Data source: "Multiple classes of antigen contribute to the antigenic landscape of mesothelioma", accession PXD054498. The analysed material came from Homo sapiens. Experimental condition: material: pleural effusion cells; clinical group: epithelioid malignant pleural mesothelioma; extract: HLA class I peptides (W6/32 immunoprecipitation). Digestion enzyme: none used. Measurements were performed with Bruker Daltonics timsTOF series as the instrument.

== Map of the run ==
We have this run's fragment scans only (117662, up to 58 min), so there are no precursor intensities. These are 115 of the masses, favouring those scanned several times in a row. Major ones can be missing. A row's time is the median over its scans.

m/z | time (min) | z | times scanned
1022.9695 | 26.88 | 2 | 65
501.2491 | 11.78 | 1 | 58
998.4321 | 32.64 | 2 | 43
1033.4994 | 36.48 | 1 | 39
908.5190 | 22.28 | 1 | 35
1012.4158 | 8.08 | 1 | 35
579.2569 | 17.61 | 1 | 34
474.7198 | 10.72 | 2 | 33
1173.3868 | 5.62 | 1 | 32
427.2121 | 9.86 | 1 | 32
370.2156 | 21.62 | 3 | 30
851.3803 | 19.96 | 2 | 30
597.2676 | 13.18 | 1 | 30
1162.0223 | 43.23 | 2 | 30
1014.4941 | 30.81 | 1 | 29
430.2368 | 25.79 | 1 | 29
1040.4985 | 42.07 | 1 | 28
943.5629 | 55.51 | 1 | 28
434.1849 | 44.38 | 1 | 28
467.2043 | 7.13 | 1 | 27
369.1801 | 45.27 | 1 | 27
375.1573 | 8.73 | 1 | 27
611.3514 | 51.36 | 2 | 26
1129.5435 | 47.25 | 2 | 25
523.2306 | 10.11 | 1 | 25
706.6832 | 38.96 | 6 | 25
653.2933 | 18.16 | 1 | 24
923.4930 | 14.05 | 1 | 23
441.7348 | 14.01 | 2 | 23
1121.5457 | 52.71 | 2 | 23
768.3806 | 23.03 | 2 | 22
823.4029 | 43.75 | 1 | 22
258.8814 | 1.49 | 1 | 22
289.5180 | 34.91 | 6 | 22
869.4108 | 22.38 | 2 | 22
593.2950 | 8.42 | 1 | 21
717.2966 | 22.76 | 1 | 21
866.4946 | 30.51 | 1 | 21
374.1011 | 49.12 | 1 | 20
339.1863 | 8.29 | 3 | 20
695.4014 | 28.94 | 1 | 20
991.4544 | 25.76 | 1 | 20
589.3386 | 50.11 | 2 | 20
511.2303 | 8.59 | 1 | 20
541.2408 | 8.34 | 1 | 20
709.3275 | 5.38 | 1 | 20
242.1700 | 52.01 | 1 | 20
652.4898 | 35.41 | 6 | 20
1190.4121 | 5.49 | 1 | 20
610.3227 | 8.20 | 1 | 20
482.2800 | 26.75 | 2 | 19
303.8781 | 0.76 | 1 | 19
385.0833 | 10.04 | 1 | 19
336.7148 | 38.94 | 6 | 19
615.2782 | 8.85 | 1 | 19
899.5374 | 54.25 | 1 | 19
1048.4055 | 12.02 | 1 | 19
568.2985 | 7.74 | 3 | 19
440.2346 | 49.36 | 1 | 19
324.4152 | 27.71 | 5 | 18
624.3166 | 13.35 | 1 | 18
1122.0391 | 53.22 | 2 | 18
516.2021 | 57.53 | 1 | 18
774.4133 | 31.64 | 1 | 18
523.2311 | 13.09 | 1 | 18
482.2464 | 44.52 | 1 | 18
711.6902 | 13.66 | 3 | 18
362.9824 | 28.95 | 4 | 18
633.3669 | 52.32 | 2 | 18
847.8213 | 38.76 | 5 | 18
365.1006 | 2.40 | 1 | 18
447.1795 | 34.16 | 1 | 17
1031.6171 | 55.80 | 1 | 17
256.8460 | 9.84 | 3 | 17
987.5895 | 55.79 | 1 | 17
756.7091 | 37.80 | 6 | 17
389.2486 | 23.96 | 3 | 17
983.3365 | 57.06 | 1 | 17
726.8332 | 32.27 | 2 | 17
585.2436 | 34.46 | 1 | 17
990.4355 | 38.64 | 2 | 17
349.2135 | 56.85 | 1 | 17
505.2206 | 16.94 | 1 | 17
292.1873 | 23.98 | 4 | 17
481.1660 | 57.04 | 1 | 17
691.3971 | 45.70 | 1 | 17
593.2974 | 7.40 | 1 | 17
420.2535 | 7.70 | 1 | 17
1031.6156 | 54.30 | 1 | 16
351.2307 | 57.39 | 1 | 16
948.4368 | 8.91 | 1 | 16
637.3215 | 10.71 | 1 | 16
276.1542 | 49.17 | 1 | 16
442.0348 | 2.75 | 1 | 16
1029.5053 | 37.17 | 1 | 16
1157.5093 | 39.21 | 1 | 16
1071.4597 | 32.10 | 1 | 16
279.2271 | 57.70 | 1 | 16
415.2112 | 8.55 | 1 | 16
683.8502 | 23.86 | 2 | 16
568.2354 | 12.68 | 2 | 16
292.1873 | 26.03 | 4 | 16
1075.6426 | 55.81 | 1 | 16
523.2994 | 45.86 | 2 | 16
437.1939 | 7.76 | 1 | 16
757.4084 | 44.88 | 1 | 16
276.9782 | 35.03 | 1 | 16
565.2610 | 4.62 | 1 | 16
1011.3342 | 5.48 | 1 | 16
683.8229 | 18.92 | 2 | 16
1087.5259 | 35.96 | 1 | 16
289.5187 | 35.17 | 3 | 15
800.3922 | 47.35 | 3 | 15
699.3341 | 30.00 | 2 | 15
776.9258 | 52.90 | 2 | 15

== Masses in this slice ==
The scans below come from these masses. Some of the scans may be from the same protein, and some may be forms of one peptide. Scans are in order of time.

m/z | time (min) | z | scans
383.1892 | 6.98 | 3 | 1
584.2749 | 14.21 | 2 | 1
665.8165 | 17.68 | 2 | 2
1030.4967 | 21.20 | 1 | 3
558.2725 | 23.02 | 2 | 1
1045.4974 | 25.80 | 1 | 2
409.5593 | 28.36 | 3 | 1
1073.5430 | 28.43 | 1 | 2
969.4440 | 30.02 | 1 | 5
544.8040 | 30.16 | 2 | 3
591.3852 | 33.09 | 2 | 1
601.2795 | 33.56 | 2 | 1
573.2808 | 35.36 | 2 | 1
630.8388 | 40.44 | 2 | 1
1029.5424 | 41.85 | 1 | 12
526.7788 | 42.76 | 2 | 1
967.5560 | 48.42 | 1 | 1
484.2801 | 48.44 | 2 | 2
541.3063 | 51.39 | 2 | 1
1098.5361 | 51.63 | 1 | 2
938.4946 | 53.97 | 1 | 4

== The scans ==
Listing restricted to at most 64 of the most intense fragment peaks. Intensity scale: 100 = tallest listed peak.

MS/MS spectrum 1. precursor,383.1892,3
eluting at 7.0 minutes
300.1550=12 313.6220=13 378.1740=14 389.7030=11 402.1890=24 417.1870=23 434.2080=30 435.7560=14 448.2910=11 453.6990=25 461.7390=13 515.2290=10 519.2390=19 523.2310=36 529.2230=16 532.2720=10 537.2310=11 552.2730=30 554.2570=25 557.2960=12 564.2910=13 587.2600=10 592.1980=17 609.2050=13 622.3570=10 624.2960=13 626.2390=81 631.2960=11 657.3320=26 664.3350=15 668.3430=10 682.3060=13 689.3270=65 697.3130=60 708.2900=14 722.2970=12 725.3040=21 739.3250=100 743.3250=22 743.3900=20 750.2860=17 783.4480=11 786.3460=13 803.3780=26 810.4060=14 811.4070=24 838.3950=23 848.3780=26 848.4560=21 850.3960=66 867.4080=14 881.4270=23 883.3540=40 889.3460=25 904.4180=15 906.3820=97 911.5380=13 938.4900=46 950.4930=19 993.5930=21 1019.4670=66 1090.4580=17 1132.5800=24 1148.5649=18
Ions assigned: 552.2730 -> y4, 689.3270 -> y5, 803.3780 -> y6, 402.1890 -> y6^2, 906.3820 -> y7, 453.6990 -> y7^2, 1019.4670 -> y8, 867.4080 -> b7, 434.2080 -> b7^2, 378.1740 -> y3-H2O, 786.3460 -> y6-NH3, 889.3460 -> y7-NH3, 850.3960 -> b7-NH3, 523.2310 -> internal NHRD
Sequence: KICNHRDVY
Estimated probability: 99%
Source protein: Transmembrane protease serine 3 (TMPRSS3, P57727)

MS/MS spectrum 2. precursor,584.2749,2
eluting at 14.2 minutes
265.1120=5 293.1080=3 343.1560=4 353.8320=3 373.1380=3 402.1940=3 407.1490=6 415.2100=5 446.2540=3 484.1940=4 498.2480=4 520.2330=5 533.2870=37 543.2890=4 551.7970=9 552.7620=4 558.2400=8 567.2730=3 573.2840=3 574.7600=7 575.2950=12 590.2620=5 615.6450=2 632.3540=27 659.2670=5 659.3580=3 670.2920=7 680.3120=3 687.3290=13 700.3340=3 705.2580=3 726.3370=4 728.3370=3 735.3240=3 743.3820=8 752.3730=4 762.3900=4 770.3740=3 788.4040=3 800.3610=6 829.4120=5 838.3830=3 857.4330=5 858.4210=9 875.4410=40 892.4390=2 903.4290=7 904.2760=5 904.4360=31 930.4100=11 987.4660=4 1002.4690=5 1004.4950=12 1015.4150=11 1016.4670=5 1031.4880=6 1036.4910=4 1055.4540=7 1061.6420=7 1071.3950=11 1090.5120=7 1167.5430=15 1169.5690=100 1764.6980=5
Ions assigned: 446.2540 -> y4, 533.2870 -> y5, 632.3540 -> y6, 875.4410 -> y8, 1004.4950 -> y9, 293.1080 -> b2, 407.1490 -> b3, 743.3820 -> y7-H2O, 857.4330 -> y8-H2O, 858.4210 -> y8-NH3, 987.4660 -> y9-NH3, 705.2580 -> b6-NH3, 265.1120 -> a2, 1167.5430 -> precursor, 343.1560 -> internal NEV, 402.1940 -> internal SKEG
Sequence: YENEVSKEGL
Estimated probability: 99%
Source protein: Transcriptional repressor CTCF (CTCF, P49711)

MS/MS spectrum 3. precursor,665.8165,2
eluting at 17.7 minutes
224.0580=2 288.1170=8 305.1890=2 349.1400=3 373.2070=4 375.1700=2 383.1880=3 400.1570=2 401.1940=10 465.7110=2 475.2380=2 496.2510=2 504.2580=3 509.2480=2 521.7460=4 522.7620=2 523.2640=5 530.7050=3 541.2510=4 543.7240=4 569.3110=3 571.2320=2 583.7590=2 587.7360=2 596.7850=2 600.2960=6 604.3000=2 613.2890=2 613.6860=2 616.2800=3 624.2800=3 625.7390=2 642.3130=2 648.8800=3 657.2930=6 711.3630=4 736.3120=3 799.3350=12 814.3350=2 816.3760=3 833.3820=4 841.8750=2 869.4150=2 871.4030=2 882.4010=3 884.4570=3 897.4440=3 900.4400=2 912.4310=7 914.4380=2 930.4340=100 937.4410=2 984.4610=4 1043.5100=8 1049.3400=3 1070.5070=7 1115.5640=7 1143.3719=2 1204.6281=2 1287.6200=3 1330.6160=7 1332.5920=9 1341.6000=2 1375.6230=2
Ions assigned: 833.3820 -> y7, 930.4340 -> y8, 465.7110 -> y8^2, 1043.5100 -> y9, 288.1170 -> b3, 401.1940 -> b4, 884.4570 -> b8, 1070.5070 -> b10, 600.2960 -> b11^2, 816.3760 -> y7-NH3, 912.4310 -> y8-H2O, 613.2890 -> y11-H2O^2, 383.1880 -> b4-H2O, 373.2070 -> a4, 657.2930 -> precursor-NH3^2, 1330.6160 -> precursor, 541.2510 -> internal PEKEG
Sequence: SEALPEKEGEEL
Estimated probability: 99%
Source protein: Caveolae-associated protein 1 (CAVIN1, Q6NZI2)

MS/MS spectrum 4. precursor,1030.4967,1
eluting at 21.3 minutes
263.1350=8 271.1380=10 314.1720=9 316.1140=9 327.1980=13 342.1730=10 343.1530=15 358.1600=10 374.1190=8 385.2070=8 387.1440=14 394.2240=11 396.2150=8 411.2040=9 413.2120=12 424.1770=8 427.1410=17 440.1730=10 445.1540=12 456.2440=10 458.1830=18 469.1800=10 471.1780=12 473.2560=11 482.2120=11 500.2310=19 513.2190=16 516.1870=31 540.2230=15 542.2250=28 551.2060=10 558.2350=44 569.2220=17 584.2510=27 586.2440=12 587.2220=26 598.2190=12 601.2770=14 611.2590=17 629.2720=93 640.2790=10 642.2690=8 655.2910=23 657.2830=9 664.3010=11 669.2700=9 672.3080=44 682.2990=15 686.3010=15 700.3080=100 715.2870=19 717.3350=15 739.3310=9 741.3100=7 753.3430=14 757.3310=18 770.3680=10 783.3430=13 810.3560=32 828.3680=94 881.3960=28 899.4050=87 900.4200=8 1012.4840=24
Ions assigned: 358.1600 -> b3, 558.2350 -> b5, 629.2720 -> b6, 700.3080 -> b7, 828.3680 -> b8, 899.4050 -> b9, 456.2440 -> y5-NH3, 770.3680 -> y8-H2O, 540.2230 -> b5-H2O, 611.2590 -> b6-H2O, 682.2990 -> b7-H2O, 810.3560 -> b8-H2O, 881.3960 -> b9-H2O, 601.2770 -> a6, 672.3080 -> a7, 1012.4840 -> precursor-H2O, 271.1380 -> internal AAQ, 316.1140 -> internal DEA, 342.1730 -> internal AAAQ, 343.1530 -> internal EAAA, 374.1190 -> internal EDE, 387.1440 -> internal DEAA, 445.1540 -> internal EDEA, 900.4200 -> b9 iso1
Sequence: LEDEAAAQAL
Estimated probability: 99%
Source protein: Protein disulfide-isomerase A2 (PDIA2, Q13087)

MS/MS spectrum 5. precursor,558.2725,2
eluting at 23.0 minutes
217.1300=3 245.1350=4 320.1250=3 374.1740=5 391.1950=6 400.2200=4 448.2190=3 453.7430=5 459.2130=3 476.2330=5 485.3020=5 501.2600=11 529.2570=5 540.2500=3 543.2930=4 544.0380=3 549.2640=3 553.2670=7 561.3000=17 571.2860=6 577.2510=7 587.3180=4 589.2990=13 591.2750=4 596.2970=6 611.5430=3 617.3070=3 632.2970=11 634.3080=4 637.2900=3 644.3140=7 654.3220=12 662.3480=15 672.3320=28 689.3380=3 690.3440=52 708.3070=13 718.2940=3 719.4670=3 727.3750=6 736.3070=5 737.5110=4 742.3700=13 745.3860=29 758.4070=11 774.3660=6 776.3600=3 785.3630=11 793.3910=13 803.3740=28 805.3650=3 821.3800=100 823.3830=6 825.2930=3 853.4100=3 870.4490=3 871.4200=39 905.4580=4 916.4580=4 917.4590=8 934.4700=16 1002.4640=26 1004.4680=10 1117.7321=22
Ions assigned: 742.3700 -> y6, 871.4200 -> y7, 1002.4640 -> y8, 245.1350 -> b2, 374.1740 -> b3, 589.2990 -> b5, 690.3440 -> b6, 821.3800 -> b7, 934.4700 -> b8, 853.4100 -> y7-H2O, 571.2860 -> b5-H2O, 672.3320 -> b6-H2O, 803.3740 -> b7-H2O, 916.4580 -> b8-H2O, 917.4590 -> b8-NH3, 561.3000 -> a5, 662.3480 -> a6, 793.3910 -> a7, 549.2640 -> precursor-H2O^2, 320.1250 -> internal STM, 448.2190 -> internal KSTM
Sequence: IMEKSTMLY
Estimated probability: 99%
Source protein: PC4 and SFRS1-interacting protein (PSIP1, O75475)

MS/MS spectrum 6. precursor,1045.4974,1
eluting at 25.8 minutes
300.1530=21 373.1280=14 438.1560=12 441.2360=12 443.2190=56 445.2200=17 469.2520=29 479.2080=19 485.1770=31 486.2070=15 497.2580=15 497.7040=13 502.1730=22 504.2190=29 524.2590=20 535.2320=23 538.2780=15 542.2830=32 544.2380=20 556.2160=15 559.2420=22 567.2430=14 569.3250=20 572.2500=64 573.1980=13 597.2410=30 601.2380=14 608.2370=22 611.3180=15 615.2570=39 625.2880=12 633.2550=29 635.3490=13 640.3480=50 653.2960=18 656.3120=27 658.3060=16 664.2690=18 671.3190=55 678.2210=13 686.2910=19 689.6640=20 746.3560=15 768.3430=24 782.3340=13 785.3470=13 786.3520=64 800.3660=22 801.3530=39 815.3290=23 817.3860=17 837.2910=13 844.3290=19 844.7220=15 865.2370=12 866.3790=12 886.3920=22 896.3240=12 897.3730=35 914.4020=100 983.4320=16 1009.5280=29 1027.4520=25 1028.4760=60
Ions assigned: 504.2190 -> y4, 633.2550 -> y5, 746.3560 -> y6, 817.3860 -> y7, 300.1530 -> b3, 542.2830 -> b5, 671.3190 -> b6, 785.3470 -> b7, 914.4020 -> b8, 486.2070 -> y4-H2O, 615.2570 -> y5-H2O, 800.3660 -> y7-NH3, 524.2590 -> b5-H2O, 653.2960 -> b6-H2O, 768.3430 -> b7-NH3, 897.3730 -> b8-NH3, 1027.4520 -> precursor-H2O, 1028.4760 -> precursor-NH3, 373.1280 -> internal EEN, 502.1730 -> internal EENE
Sequence: VEALEENEL
Estimated probability: 99%
Source protein: Tumor necrosis factor receptor type 1-associated DEATH domain protein (TRADD, Q15628)

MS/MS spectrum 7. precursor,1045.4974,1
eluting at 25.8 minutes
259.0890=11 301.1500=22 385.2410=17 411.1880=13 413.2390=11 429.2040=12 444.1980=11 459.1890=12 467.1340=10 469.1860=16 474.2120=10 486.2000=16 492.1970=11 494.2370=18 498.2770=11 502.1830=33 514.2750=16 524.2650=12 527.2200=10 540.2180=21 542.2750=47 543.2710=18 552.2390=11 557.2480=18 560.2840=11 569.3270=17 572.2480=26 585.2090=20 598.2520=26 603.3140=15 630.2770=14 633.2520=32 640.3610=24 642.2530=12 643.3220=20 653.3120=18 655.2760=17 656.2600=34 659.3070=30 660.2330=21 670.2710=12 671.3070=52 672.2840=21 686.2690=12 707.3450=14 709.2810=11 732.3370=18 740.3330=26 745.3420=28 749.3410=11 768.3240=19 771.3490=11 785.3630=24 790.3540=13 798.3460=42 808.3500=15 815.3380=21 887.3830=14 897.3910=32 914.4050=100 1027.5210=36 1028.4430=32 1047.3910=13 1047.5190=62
Same precursor as scan 6 and at about the same time. Shared peaks include that scan's b5, b6, b7, b8 and y5.
Ions assigned: 633.2520 -> y5, 413.2390 -> b4, 542.2750 -> b5, 671.3070 -> b6, 785.3630 -> b7, 914.4050 -> b8, 486.2000 -> y4-H2O, 524.2650 -> b5-H2O, 653.3120 -> b6-H2O, 768.3240 -> b7-NH3, 897.3910 -> b8-NH3, 385.2410 -> a4, 514.2750 -> a5, 643.3220 -> a6, 1027.5210 -> precursor-H2O, 1028.4430 -> precursor-NH3, 543.2710 -> b5 iso1
Sequence: VEALEENEL
Estimated probability: 98%
Source protein: Tumor necrosis factor receptor type 1-associated DEATH domain protein (TRADD, Q15628)

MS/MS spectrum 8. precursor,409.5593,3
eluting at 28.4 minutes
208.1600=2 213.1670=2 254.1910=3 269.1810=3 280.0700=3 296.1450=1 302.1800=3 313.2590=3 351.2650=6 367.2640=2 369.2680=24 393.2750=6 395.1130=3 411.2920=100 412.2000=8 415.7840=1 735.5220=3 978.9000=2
Ions assigned: nothing assigned
Sequence: unknown

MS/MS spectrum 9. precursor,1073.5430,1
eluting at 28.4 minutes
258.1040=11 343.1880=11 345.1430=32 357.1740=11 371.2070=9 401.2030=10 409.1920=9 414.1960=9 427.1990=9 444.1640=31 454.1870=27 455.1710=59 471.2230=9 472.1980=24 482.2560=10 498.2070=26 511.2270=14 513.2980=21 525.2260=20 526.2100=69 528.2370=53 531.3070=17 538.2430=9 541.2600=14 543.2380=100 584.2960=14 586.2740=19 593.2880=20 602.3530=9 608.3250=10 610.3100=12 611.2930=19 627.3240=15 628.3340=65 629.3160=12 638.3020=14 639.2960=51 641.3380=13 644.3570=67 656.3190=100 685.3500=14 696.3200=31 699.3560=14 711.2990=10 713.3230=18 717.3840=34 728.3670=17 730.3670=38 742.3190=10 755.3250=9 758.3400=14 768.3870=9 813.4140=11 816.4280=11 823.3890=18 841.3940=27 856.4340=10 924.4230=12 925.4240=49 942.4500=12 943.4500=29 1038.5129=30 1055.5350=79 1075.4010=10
Ions assigned: 531.3070 -> y5, 602.3530 -> y6, 717.3840 -> y7, 816.4280 -> y8, 258.1040 -> b2, 357.1740 -> b3, 472.1980 -> b4, 543.2380 -> b5, 656.3190 -> b6, 713.3230 -> b7, 841.3940 -> b8, 942.4500 -> b9, 343.1880 -> y3-H2O, 513.2980 -> y5-H2O, 699.3560 -> y7-H2O, 525.2260 -> b5-H2O, 526.2100 -> b5-NH3, 638.3020 -> b6-H2O, 639.2960 -> b6-NH3, 696.3200 -> b7-NH3, 823.3890 -> b8-H2O, 924.4230 -> b9-H2O, 925.4240 -> b9-NH3, 685.3500 -> a7, 1055.5350 -> precursor-H2O
Sequence: QEVDAIGQTL
Estimated probability: 99%
Source protein: Deoxyhypusine hydroxylase (DOHH, Q9BU89)

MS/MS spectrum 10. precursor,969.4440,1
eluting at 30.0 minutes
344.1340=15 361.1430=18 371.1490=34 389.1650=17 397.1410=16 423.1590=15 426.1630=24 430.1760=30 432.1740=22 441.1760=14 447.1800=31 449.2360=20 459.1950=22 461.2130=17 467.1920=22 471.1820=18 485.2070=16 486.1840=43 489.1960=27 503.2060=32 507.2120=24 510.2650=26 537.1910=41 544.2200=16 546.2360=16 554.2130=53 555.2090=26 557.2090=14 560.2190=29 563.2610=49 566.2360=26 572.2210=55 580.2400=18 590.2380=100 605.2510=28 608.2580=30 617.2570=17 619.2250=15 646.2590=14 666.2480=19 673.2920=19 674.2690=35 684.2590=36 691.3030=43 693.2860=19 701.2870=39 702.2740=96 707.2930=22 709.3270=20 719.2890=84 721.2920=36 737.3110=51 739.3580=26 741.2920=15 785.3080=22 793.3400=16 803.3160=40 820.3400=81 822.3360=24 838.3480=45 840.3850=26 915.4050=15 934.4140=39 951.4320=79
Ions assigned: 739.3580 -> y7, 389.1650 -> b4, 503.2060 -> b5, 590.2380 -> b6, 737.3110 -> b7, 838.3480 -> b8, 449.2360 -> y4-H2O, 486.1840 -> b5-NH3, 719.2890 -> b7-H2O, 820.3400 -> b8-H2O, 951.4320 -> precursor-H2O
Sequence: TESANSFTL
Estimated probability: 98%
Source protein: Beclin-1 (BECN1, Q14457)

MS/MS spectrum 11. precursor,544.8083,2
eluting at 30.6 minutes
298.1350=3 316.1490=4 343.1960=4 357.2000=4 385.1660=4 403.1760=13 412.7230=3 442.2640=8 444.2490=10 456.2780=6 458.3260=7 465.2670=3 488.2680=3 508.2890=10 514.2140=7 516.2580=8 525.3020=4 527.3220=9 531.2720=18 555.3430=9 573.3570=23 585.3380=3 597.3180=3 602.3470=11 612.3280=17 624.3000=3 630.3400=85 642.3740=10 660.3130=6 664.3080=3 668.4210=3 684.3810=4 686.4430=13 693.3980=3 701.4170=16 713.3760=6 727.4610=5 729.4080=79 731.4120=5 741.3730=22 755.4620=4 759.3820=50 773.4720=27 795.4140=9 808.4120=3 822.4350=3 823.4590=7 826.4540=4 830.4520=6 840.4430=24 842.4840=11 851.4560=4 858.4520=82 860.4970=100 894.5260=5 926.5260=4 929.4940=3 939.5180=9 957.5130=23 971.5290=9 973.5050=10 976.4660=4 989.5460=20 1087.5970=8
Ions assigned: 458.3260 -> y4, 573.3570 -> y5, 686.4430 -> y6, 773.4720 -> y7, 860.4970 -> y8, 989.5460 -> y9, 316.1490 -> b3, 403.1760 -> b4, 516.2580 -> b5, 759.3820 -> b7, 858.4520 -> b8, 957.5130 -> b9, 555.3430 -> y5-H2O, 668.4210 -> y6-H2O, 755.4620 -> y7-H2O, 842.4840 -> y8-H2O, 971.5290 -> y9-H2O, 298.1350 -> b3-H2O, 385.1660 -> b4-H2O, 741.3730 -> b7-H2O, 840.4430 -> b8-H2O, 939.5180 -> b9-H2O, 488.2680 -> a5, 830.4520 -> a8, 343.1960 -> internal DKV, 442.2640 -> internal DKVV, 444.2490 -> internal SLDK, 456.2780 -> internal LDKV
Sequence: VESSLDKVVL
Estimated probability: 99%
Source protein: Tumor necrosis factor receptor type 1-associated DEATH domain protein (TRADD, Q15628)

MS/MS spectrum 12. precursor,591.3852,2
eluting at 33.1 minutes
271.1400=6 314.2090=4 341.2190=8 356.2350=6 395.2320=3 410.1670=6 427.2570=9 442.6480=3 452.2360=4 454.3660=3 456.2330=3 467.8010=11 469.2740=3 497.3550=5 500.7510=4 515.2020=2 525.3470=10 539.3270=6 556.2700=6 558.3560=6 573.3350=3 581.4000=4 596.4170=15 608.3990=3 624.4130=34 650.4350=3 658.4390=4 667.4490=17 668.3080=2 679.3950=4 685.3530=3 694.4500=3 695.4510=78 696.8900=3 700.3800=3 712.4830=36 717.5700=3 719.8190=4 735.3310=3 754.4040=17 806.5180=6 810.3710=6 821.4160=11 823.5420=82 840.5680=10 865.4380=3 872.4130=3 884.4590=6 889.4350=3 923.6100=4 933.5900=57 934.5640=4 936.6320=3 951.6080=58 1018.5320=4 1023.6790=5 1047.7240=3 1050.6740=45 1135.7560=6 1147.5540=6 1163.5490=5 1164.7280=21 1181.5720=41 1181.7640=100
Ions assigned: 558.3560 -> y5, 525.3470 -> b5, 624.4130 -> b6, 695.4510 -> b7, 823.5420 -> b8, 951.6080 -> b9, 1050.6740 -> b10, 341.2190 -> y3-H2O, 395.2320 -> b4-NH3, 806.5180 -> b8-NH3, 933.5900 -> b9-H2O, 934.5640 -> b9-NH3, 497.3550 -> a5, 596.4170 -> a6, 667.4490 -> a7, 923.6100 -> a9, 1181.7640 -> precursor, 427.2570 -> internal VAKQ
Sequence: RLAAIVAKQVL
Estimated probability: 99%
Source protein: Large ribosomal subunit protein uL13 (RPL13A, P40429)

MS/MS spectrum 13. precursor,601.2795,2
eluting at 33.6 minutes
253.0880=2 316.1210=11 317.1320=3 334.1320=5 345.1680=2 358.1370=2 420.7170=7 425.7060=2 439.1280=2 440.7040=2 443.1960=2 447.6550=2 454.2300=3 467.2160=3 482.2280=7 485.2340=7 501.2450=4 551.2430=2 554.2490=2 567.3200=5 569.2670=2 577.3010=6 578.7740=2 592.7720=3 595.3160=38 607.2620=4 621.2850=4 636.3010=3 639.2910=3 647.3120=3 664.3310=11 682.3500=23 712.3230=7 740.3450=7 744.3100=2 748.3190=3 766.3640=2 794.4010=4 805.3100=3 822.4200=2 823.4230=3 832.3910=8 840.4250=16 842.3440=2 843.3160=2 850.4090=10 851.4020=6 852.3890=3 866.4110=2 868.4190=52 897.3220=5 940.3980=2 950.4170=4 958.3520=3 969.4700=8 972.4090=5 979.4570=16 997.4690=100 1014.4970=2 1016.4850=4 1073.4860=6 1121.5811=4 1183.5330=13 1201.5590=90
Ions assigned: 334.1320 -> y2, 607.2620 -> y4, 972.4090 -> y7, 1073.4860 -> y8, 345.1680 -> b3, 482.2280 -> b4, 595.3160 -> b5, 682.3500 -> b6, 868.4190 -> b7, 997.4690 -> b8, 316.1210 -> y2-H2O, 577.3010 -> b5-H2O, 664.3310 -> b6-H2O, 850.4090 -> b7-H2O, 851.4020 -> b7-NH3, 425.7060 -> b7-H2O^2, 979.4570 -> b8-H2O, 454.2300 -> a4, 567.3200 -> a5, 840.4250 -> a7, 969.4700 -> a8, 592.7720 -> precursor-NH3^2, 1201.5590 -> precursor, 253.0880 -> internal DH, 467.2160 -> internal TDHL
Sequence: KTDHLSWEW
Estimated probability: 99%
Source protein: Rho GDP-dissociation inhibitor 1 (ARHGDIA, P52565)

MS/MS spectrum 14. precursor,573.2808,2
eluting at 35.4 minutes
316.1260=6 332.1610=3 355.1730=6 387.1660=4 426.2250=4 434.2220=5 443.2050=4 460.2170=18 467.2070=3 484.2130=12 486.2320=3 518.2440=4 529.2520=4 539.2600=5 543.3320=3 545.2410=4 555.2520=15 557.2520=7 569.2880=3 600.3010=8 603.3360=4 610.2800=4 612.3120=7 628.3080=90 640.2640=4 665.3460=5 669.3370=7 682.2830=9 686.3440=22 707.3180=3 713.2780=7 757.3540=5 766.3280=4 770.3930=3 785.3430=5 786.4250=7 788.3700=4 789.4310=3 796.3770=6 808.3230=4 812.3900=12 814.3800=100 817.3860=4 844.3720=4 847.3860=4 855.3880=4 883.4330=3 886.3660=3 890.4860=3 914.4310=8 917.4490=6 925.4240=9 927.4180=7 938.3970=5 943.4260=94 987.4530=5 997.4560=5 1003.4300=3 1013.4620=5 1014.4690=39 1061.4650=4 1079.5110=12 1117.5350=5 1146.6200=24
Ions assigned: 686.3440 -> y6, 460.2170 -> b4, 628.3080 -> b6, 814.3800 -> b7, 943.4260 -> b8, 1014.4690 -> b9, 539.2600 -> b5-H2O, 796.3770 -> b7-H2O, 925.4240 -> b8-H2O, 316.1260 -> internal WE, 355.1730 -> internal PAW, 387.1660 -> internal AWE, 484.2130 -> internal PAWE, 555.2520 -> internal PAWEA
Sequence: KEMAPAWEAL
Estimated probability: 99%
Source protein: Protein disulfide-isomerase A2 (PDIA2, Q13087)

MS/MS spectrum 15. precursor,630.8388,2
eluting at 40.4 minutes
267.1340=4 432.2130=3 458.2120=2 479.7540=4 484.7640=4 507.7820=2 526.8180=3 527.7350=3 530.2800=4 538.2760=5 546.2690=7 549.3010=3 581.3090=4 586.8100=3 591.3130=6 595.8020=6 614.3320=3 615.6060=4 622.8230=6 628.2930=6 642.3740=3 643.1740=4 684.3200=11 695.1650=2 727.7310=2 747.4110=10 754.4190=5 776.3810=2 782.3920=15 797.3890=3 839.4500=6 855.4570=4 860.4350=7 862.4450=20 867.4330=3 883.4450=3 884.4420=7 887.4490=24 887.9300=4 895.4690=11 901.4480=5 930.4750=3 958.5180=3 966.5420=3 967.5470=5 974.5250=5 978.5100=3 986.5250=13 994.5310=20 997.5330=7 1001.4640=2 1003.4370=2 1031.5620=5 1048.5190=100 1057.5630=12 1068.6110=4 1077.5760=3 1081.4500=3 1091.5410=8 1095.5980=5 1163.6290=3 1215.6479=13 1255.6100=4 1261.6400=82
Ions assigned: 267.1340 -> y2, 591.3130 -> y5, 747.4110 -> y6, 862.4450 -> y7, 1048.5190 -> y8, 581.3090 -> y9^2, 895.4690 -> b7, 994.5310 -> b8, 1095.5980 -> b9, 1077.5760 -> b9-H2O, 966.5420 -> a8, 458.2120 -> internal WDR
Sequence: VIWDRPQVTF
Estimated probability: 99%
Source protein: Integrin alpha-M (ITGAM, P11215)
Apparently also in the isolation window: AVWDRMKVAW, charge 2, m/z 631.33; its peaks: 887.4490 -> b7, 986.5250 -> b8, 1057.5630 -> b9, 1091.5410 -> y8

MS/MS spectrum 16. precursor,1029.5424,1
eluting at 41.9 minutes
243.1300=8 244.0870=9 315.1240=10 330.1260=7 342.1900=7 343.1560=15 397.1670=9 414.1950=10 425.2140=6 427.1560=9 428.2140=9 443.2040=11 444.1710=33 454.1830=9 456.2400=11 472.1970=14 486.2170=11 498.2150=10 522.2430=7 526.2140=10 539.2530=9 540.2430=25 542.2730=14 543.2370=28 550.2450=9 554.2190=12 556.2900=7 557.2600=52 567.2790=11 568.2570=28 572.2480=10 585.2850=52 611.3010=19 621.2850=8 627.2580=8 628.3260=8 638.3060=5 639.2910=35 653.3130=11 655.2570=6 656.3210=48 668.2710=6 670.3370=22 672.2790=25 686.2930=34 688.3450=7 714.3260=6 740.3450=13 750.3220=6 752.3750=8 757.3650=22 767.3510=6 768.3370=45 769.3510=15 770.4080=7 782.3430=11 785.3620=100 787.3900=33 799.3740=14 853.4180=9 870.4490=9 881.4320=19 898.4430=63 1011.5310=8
Ions assigned: 688.3450 -> y6, 243.1300 -> b2, 456.2400 -> b4, 585.2850 -> b5, 656.3210 -> b6, 785.3620 -> b7, 898.4430 -> b8, 556.2900 -> y5-H2O, 670.3370 -> y6-H2O, 567.2790 -> b5-H2O, 568.2570 -> b5-NH3, 638.3060 -> b6-H2O, 639.2910 -> b6-NH3, 767.3510 -> b7-H2O, 768.3370 -> b7-NH3, 881.4320 -> b8-NH3, 628.3260 -> a6, 757.3650 -> a7, 870.4490 -> a8, 1011.5310 -> precursor-H2O, 244.0870 -> internal NE, 315.1240 -> internal NEA, 330.1260 -> internal EAE, 343.1560 -> internal EVN, 414.1950 -> internal VNEA, 443.2040 -> internal EAEL, 444.1710 -> internal NEAE, 472.1970 -> internal EVNE, 769.3510 -> b7-NH3 iso1
Sequence: LEVNEAELL
Estimated probability: 99%
Source protein: Caveolae-associated protein 1 (CAVIN1, Q6NZI2)

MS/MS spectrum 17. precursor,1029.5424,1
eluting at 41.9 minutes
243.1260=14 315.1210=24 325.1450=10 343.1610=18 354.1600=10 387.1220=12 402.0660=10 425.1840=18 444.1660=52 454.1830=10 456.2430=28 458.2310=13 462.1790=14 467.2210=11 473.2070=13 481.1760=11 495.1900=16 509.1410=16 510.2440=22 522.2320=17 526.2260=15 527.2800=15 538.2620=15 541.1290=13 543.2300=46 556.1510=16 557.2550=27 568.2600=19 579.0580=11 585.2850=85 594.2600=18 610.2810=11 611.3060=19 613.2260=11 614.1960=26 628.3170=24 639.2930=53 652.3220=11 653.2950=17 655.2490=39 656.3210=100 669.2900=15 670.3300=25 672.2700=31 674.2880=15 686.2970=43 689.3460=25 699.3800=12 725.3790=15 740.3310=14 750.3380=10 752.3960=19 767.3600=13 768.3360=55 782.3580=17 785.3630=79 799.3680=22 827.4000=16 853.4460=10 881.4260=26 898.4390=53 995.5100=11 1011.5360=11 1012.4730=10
The same precursor as scan 16 and at about the same time. Recurring here: scan 16's b4, b5, b6, b7 and b8.
Ions assigned: 456.2430 -> b4, 585.2850 -> b5, 656.3210 -> b6, 785.3630 -> b7, 898.4390 -> b8, 670.3300 -> y6-H2O, 568.2600 -> b5-NH3, 639.2930 -> b6-NH3, 767.3600 -> b7-H2O, 768.3360 -> b7-NH3, 881.4260 -> b8-NH3, 628.3170 -> a6, 1011.5360 -> precursor-H2O, 325.1450 -> internal EVN-H2O, 343.1610 -> internal EVN, 444.1660 -> internal NEAE
Sequence: LEVNEAELL
Estimated probability: 99%
Source protein: Caveolae-associated protein 1 (CAVIN1, Q6NZI2)

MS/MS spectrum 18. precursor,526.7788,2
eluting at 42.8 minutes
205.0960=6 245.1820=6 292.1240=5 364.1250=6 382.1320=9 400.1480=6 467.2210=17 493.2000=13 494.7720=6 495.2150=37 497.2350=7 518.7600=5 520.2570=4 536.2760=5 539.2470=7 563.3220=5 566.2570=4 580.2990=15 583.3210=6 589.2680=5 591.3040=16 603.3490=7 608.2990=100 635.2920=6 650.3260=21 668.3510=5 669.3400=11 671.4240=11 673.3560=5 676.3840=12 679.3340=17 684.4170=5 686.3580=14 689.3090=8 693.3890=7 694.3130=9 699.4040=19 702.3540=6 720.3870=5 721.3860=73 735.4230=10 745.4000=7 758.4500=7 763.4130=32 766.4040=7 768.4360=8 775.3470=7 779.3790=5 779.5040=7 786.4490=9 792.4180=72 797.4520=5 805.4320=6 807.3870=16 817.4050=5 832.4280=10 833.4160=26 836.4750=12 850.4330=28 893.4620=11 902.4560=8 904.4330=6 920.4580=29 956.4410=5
Ions assigned: 671.4240 -> y6, 786.4490 -> y7, 382.1320 -> b3, 495.2150 -> b4, 608.2990 -> b5, 721.3860 -> b6, 792.4180 -> b7, 768.4360 -> y7-H2O, 364.1250 -> b3-H2O, 467.2210 -> a4, 580.2990 -> a5, 693.3890 -> a6
Sequence: HEDIIIAEL
Estimated probability: 99%
Source protein: Protein disulfide-isomerase A2 (PDIA2, Q13087)

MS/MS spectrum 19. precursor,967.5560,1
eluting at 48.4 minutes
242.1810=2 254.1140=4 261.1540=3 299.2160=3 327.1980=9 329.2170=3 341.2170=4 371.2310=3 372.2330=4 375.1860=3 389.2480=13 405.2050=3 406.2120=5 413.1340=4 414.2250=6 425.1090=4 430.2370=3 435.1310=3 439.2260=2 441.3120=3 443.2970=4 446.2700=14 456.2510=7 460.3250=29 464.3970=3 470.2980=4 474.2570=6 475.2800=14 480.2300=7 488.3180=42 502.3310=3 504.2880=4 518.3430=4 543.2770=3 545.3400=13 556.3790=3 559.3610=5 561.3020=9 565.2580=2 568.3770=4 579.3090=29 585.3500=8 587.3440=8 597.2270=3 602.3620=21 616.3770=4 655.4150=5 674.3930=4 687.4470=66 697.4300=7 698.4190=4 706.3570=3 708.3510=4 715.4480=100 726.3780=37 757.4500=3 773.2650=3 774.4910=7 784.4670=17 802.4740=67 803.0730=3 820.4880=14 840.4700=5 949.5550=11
Ions assigned: 579.3090 -> y6, 726.3780 -> y7, 242.1810 -> b2, 389.2480 -> b3, 488.3180 -> b4, 545.3400 -> b5, 602.3620 -> b6, 715.4480 -> b7, 802.4740 -> b8, 405.2050 -> y4-H2O, 561.3020 -> y6-H2O, 708.3510 -> y7-H2O, 697.4300 -> b7-H2O, 698.4190 -> b7-NH3, 784.4670 -> b8-H2O, 460.3250 -> a4, 687.4470 -> a7, 774.4910 -> a8, 949.5550 -> precursor-H2O, 261.1540 -> internal LF, 327.1980 -> internal VGGL
Sequence: KLFVGGLSF
Estimated probability: 99%
Source protein: Cold-inducible RNA-binding protein (CIRBP, Q14011)

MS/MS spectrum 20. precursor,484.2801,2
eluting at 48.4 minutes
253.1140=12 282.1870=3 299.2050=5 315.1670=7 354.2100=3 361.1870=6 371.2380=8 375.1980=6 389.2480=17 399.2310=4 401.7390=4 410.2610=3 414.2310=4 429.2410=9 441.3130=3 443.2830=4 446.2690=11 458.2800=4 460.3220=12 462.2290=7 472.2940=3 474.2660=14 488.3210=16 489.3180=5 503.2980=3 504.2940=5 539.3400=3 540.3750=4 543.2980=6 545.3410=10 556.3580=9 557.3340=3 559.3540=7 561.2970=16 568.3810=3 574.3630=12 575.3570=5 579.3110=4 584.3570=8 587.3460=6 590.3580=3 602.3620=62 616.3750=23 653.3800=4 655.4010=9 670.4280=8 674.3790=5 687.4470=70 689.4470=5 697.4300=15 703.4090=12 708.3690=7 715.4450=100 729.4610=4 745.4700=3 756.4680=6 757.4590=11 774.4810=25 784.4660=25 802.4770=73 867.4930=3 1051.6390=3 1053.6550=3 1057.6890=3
The same neutral mass as scan 19, at another charge and at about the same time. Recurring here: that scan's b3, b4, b5, b6, b7, b8 and y6.
Ions assigned: 253.1140 -> y2, 579.3110 -> y6, 389.2480 -> b3, 488.3210 -> b4, 545.3410 -> b5, 602.3620 -> b6, 715.4450 -> b7, 802.4770 -> b8, 401.7390 -> b8^2, 462.2290 -> y5-H2O, 561.2970 -> y6-H2O, 708.3690 -> y7-H2O, 371.2380 -> b3-H2O, 584.3570 -> b6-H2O, 697.4300 -> b7-H2O, 784.4660 -> b8-H2O, 460.3220 -> a4, 574.3630 -> a6, 687.4470 -> a7, 774.4810 -> a8, 315.1670 -> internal GGLS, 361.1870 -> internal FVGG, 489.3180 -> b4 iso1, 575.3570 -> a6 iso1
Sequence: KLFVGGLSF
Estimated probability: 99%
Source protein: Cold-inducible RNA-binding protein (CIRBP, Q14011)

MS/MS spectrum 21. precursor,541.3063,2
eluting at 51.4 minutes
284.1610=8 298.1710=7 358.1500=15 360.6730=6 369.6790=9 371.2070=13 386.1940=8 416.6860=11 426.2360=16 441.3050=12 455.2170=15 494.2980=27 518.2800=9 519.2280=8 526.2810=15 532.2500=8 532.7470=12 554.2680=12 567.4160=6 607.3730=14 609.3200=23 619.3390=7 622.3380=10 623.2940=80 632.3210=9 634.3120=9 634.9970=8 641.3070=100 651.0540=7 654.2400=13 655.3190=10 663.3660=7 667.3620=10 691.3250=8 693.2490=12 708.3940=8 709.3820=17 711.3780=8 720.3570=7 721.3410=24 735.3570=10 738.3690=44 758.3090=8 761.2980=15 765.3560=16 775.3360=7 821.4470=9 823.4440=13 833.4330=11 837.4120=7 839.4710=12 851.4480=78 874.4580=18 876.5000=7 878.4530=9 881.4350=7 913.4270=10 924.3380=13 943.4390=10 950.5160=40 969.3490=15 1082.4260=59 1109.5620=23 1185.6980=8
Ions assigned: 441.3050 -> y4, 839.4710 -> y8, 358.1500 -> b3, 455.2170 -> b4, 554.2680 -> b5, 641.3070 -> b6, 738.3690 -> b7, 851.4480 -> b8, 950.5160 -> b9, 821.4470 -> y8-H2O, 623.2940 -> b6-H2O, 720.3570 -> b7-H2O, 833.4330 -> b8-H2O, 526.2810 -> a5, 823.4440 -> a8, 284.1610 -> internal PVS, 298.1710 -> internal SPI, 494.2980 -> internal PVSPI
Sequence: IEDPVSPIVL
Estimated probability: 99%
Source protein: Integrin alpha-M (ITGAM, P11215)

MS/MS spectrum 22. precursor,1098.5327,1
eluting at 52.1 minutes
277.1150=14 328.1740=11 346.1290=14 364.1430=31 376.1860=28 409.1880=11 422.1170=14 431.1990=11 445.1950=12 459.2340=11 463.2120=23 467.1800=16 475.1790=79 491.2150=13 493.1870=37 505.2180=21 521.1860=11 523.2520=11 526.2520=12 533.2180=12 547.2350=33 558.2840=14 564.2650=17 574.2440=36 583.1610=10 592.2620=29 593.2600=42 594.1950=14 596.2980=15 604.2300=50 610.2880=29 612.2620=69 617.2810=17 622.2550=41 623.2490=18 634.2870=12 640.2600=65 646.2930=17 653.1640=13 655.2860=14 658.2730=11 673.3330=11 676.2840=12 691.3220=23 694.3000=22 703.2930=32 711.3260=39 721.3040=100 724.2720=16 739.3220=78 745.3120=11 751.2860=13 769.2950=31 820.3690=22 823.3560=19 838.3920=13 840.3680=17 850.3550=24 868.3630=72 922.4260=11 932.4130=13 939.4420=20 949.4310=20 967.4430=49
Ions assigned: 277.1150 -> b2, 364.1430 -> b3, 493.1870 -> b4, 640.2600 -> b5, 739.3220 -> b6, 868.3630 -> b7, 475.1790 -> b4-H2O, 850.3550 -> b7-H2O, 612.2620 -> a5, 711.3260 -> a6, 840.3680 -> a7, 376.1860 -> internal EFV, 463.2120 -> internal SEFV, 505.2180 -> internal EFVE
Sequence: FESEFVEVL
Estimated probability: 99%
Source protein: DNA-directed RNA polymerase III subunit RPC6 (POLR3F, Q9H1D9)

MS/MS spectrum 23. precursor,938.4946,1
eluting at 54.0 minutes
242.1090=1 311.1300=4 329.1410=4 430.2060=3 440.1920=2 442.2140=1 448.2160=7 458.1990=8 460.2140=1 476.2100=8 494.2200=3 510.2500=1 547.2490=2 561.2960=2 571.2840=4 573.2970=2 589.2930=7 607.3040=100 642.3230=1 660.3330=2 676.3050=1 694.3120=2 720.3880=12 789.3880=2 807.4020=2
Ions assigned: 510.2500 -> y5, 607.3040 -> y6, 720.3880 -> y7, 573.2970 -> b6, 660.3330 -> b7, 807.4020 -> b8, 589.2930 -> y6-H2O, 642.3230 -> b7-H2O, 789.3880 -> b8-H2O, 242.1090 -> internal PGS, 329.1410 -> internal PGSS, 476.2100 -> internal PGSSF
Sequence: FAIPGSSFL
Estimated probability: 99%
Source protein: Transmembrane protein 41A (TMEM41A, Q96HV5)

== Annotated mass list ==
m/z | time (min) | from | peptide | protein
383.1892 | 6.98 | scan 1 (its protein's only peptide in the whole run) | KICNHRDVY | TMPRSS3 (rests on one peptide)
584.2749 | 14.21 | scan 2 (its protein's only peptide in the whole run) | YENEVSKEGL | CTCF (rests on one peptide)
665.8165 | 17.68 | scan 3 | SEALPEKEGEEL | CAVIN1
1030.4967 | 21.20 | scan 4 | LEDEAAAQAL | PDIA2
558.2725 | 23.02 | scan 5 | IMEKSTMLY | PSIP1
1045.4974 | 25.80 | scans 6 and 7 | VEALEENEL | TRADD
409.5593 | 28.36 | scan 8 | unknown | -
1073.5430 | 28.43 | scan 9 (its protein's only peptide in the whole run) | QEVDAIGQTL | DOHH (rests on one peptide)
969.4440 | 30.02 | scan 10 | TESANSFTL | BECN1
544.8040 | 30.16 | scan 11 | VESSLDKVVL | TRADD
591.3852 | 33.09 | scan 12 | RLAAIVAKQVL | RPL13A
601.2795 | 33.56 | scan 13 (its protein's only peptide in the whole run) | KTDHLSWEW | ARHGDIA (rests on one peptide)
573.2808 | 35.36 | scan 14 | KEMAPAWEAL | PDIA2
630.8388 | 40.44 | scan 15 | VIWDRPQVTF | ITGAM
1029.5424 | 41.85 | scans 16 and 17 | LEVNEAELL | CAVIN1
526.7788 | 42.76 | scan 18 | HEDIIIAEL | PDIA2
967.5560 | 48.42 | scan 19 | KLFVGGLSF | CIRBP
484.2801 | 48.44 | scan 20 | KLFVGGLSF | CIRBP
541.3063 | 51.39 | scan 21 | IEDPVSPIVL | ITGAM
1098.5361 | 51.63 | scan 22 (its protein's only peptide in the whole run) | FESEFVEVL | POLR3F (rests on one peptide)
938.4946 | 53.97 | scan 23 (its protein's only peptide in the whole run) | FAIPGSSFL | TMEM41A (rests on one peptide)

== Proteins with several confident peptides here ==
- Scans 3, 16 and 17: 2 peptides of Caveolae-associated protein 1 (CAVIN1, Q6NZI2). These scans cover residues 138-146 and 175-186 of its 390 residues.
- Scans 4, 14 and 18: 3 peptides of Protein disulfide-isomerase A2 (PDIA2, Q13087). These scans cover residues 158-167, 422-431 and 438-446 of its 525 residues.
- Scans 6, 7 and 11: 2 peptides of Tumor necrosis factor receptor type 1-associated DEATH domain protein (TRADD, Q15628). These scans cover residues 19-28 and 286-294 of its 312 residues.
- Scans 15 and 21: 2 peptides of Integrin alpha-M (ITGAM, P11215). These scans cover residues 722-731 and 981-990 of its 1152 residues.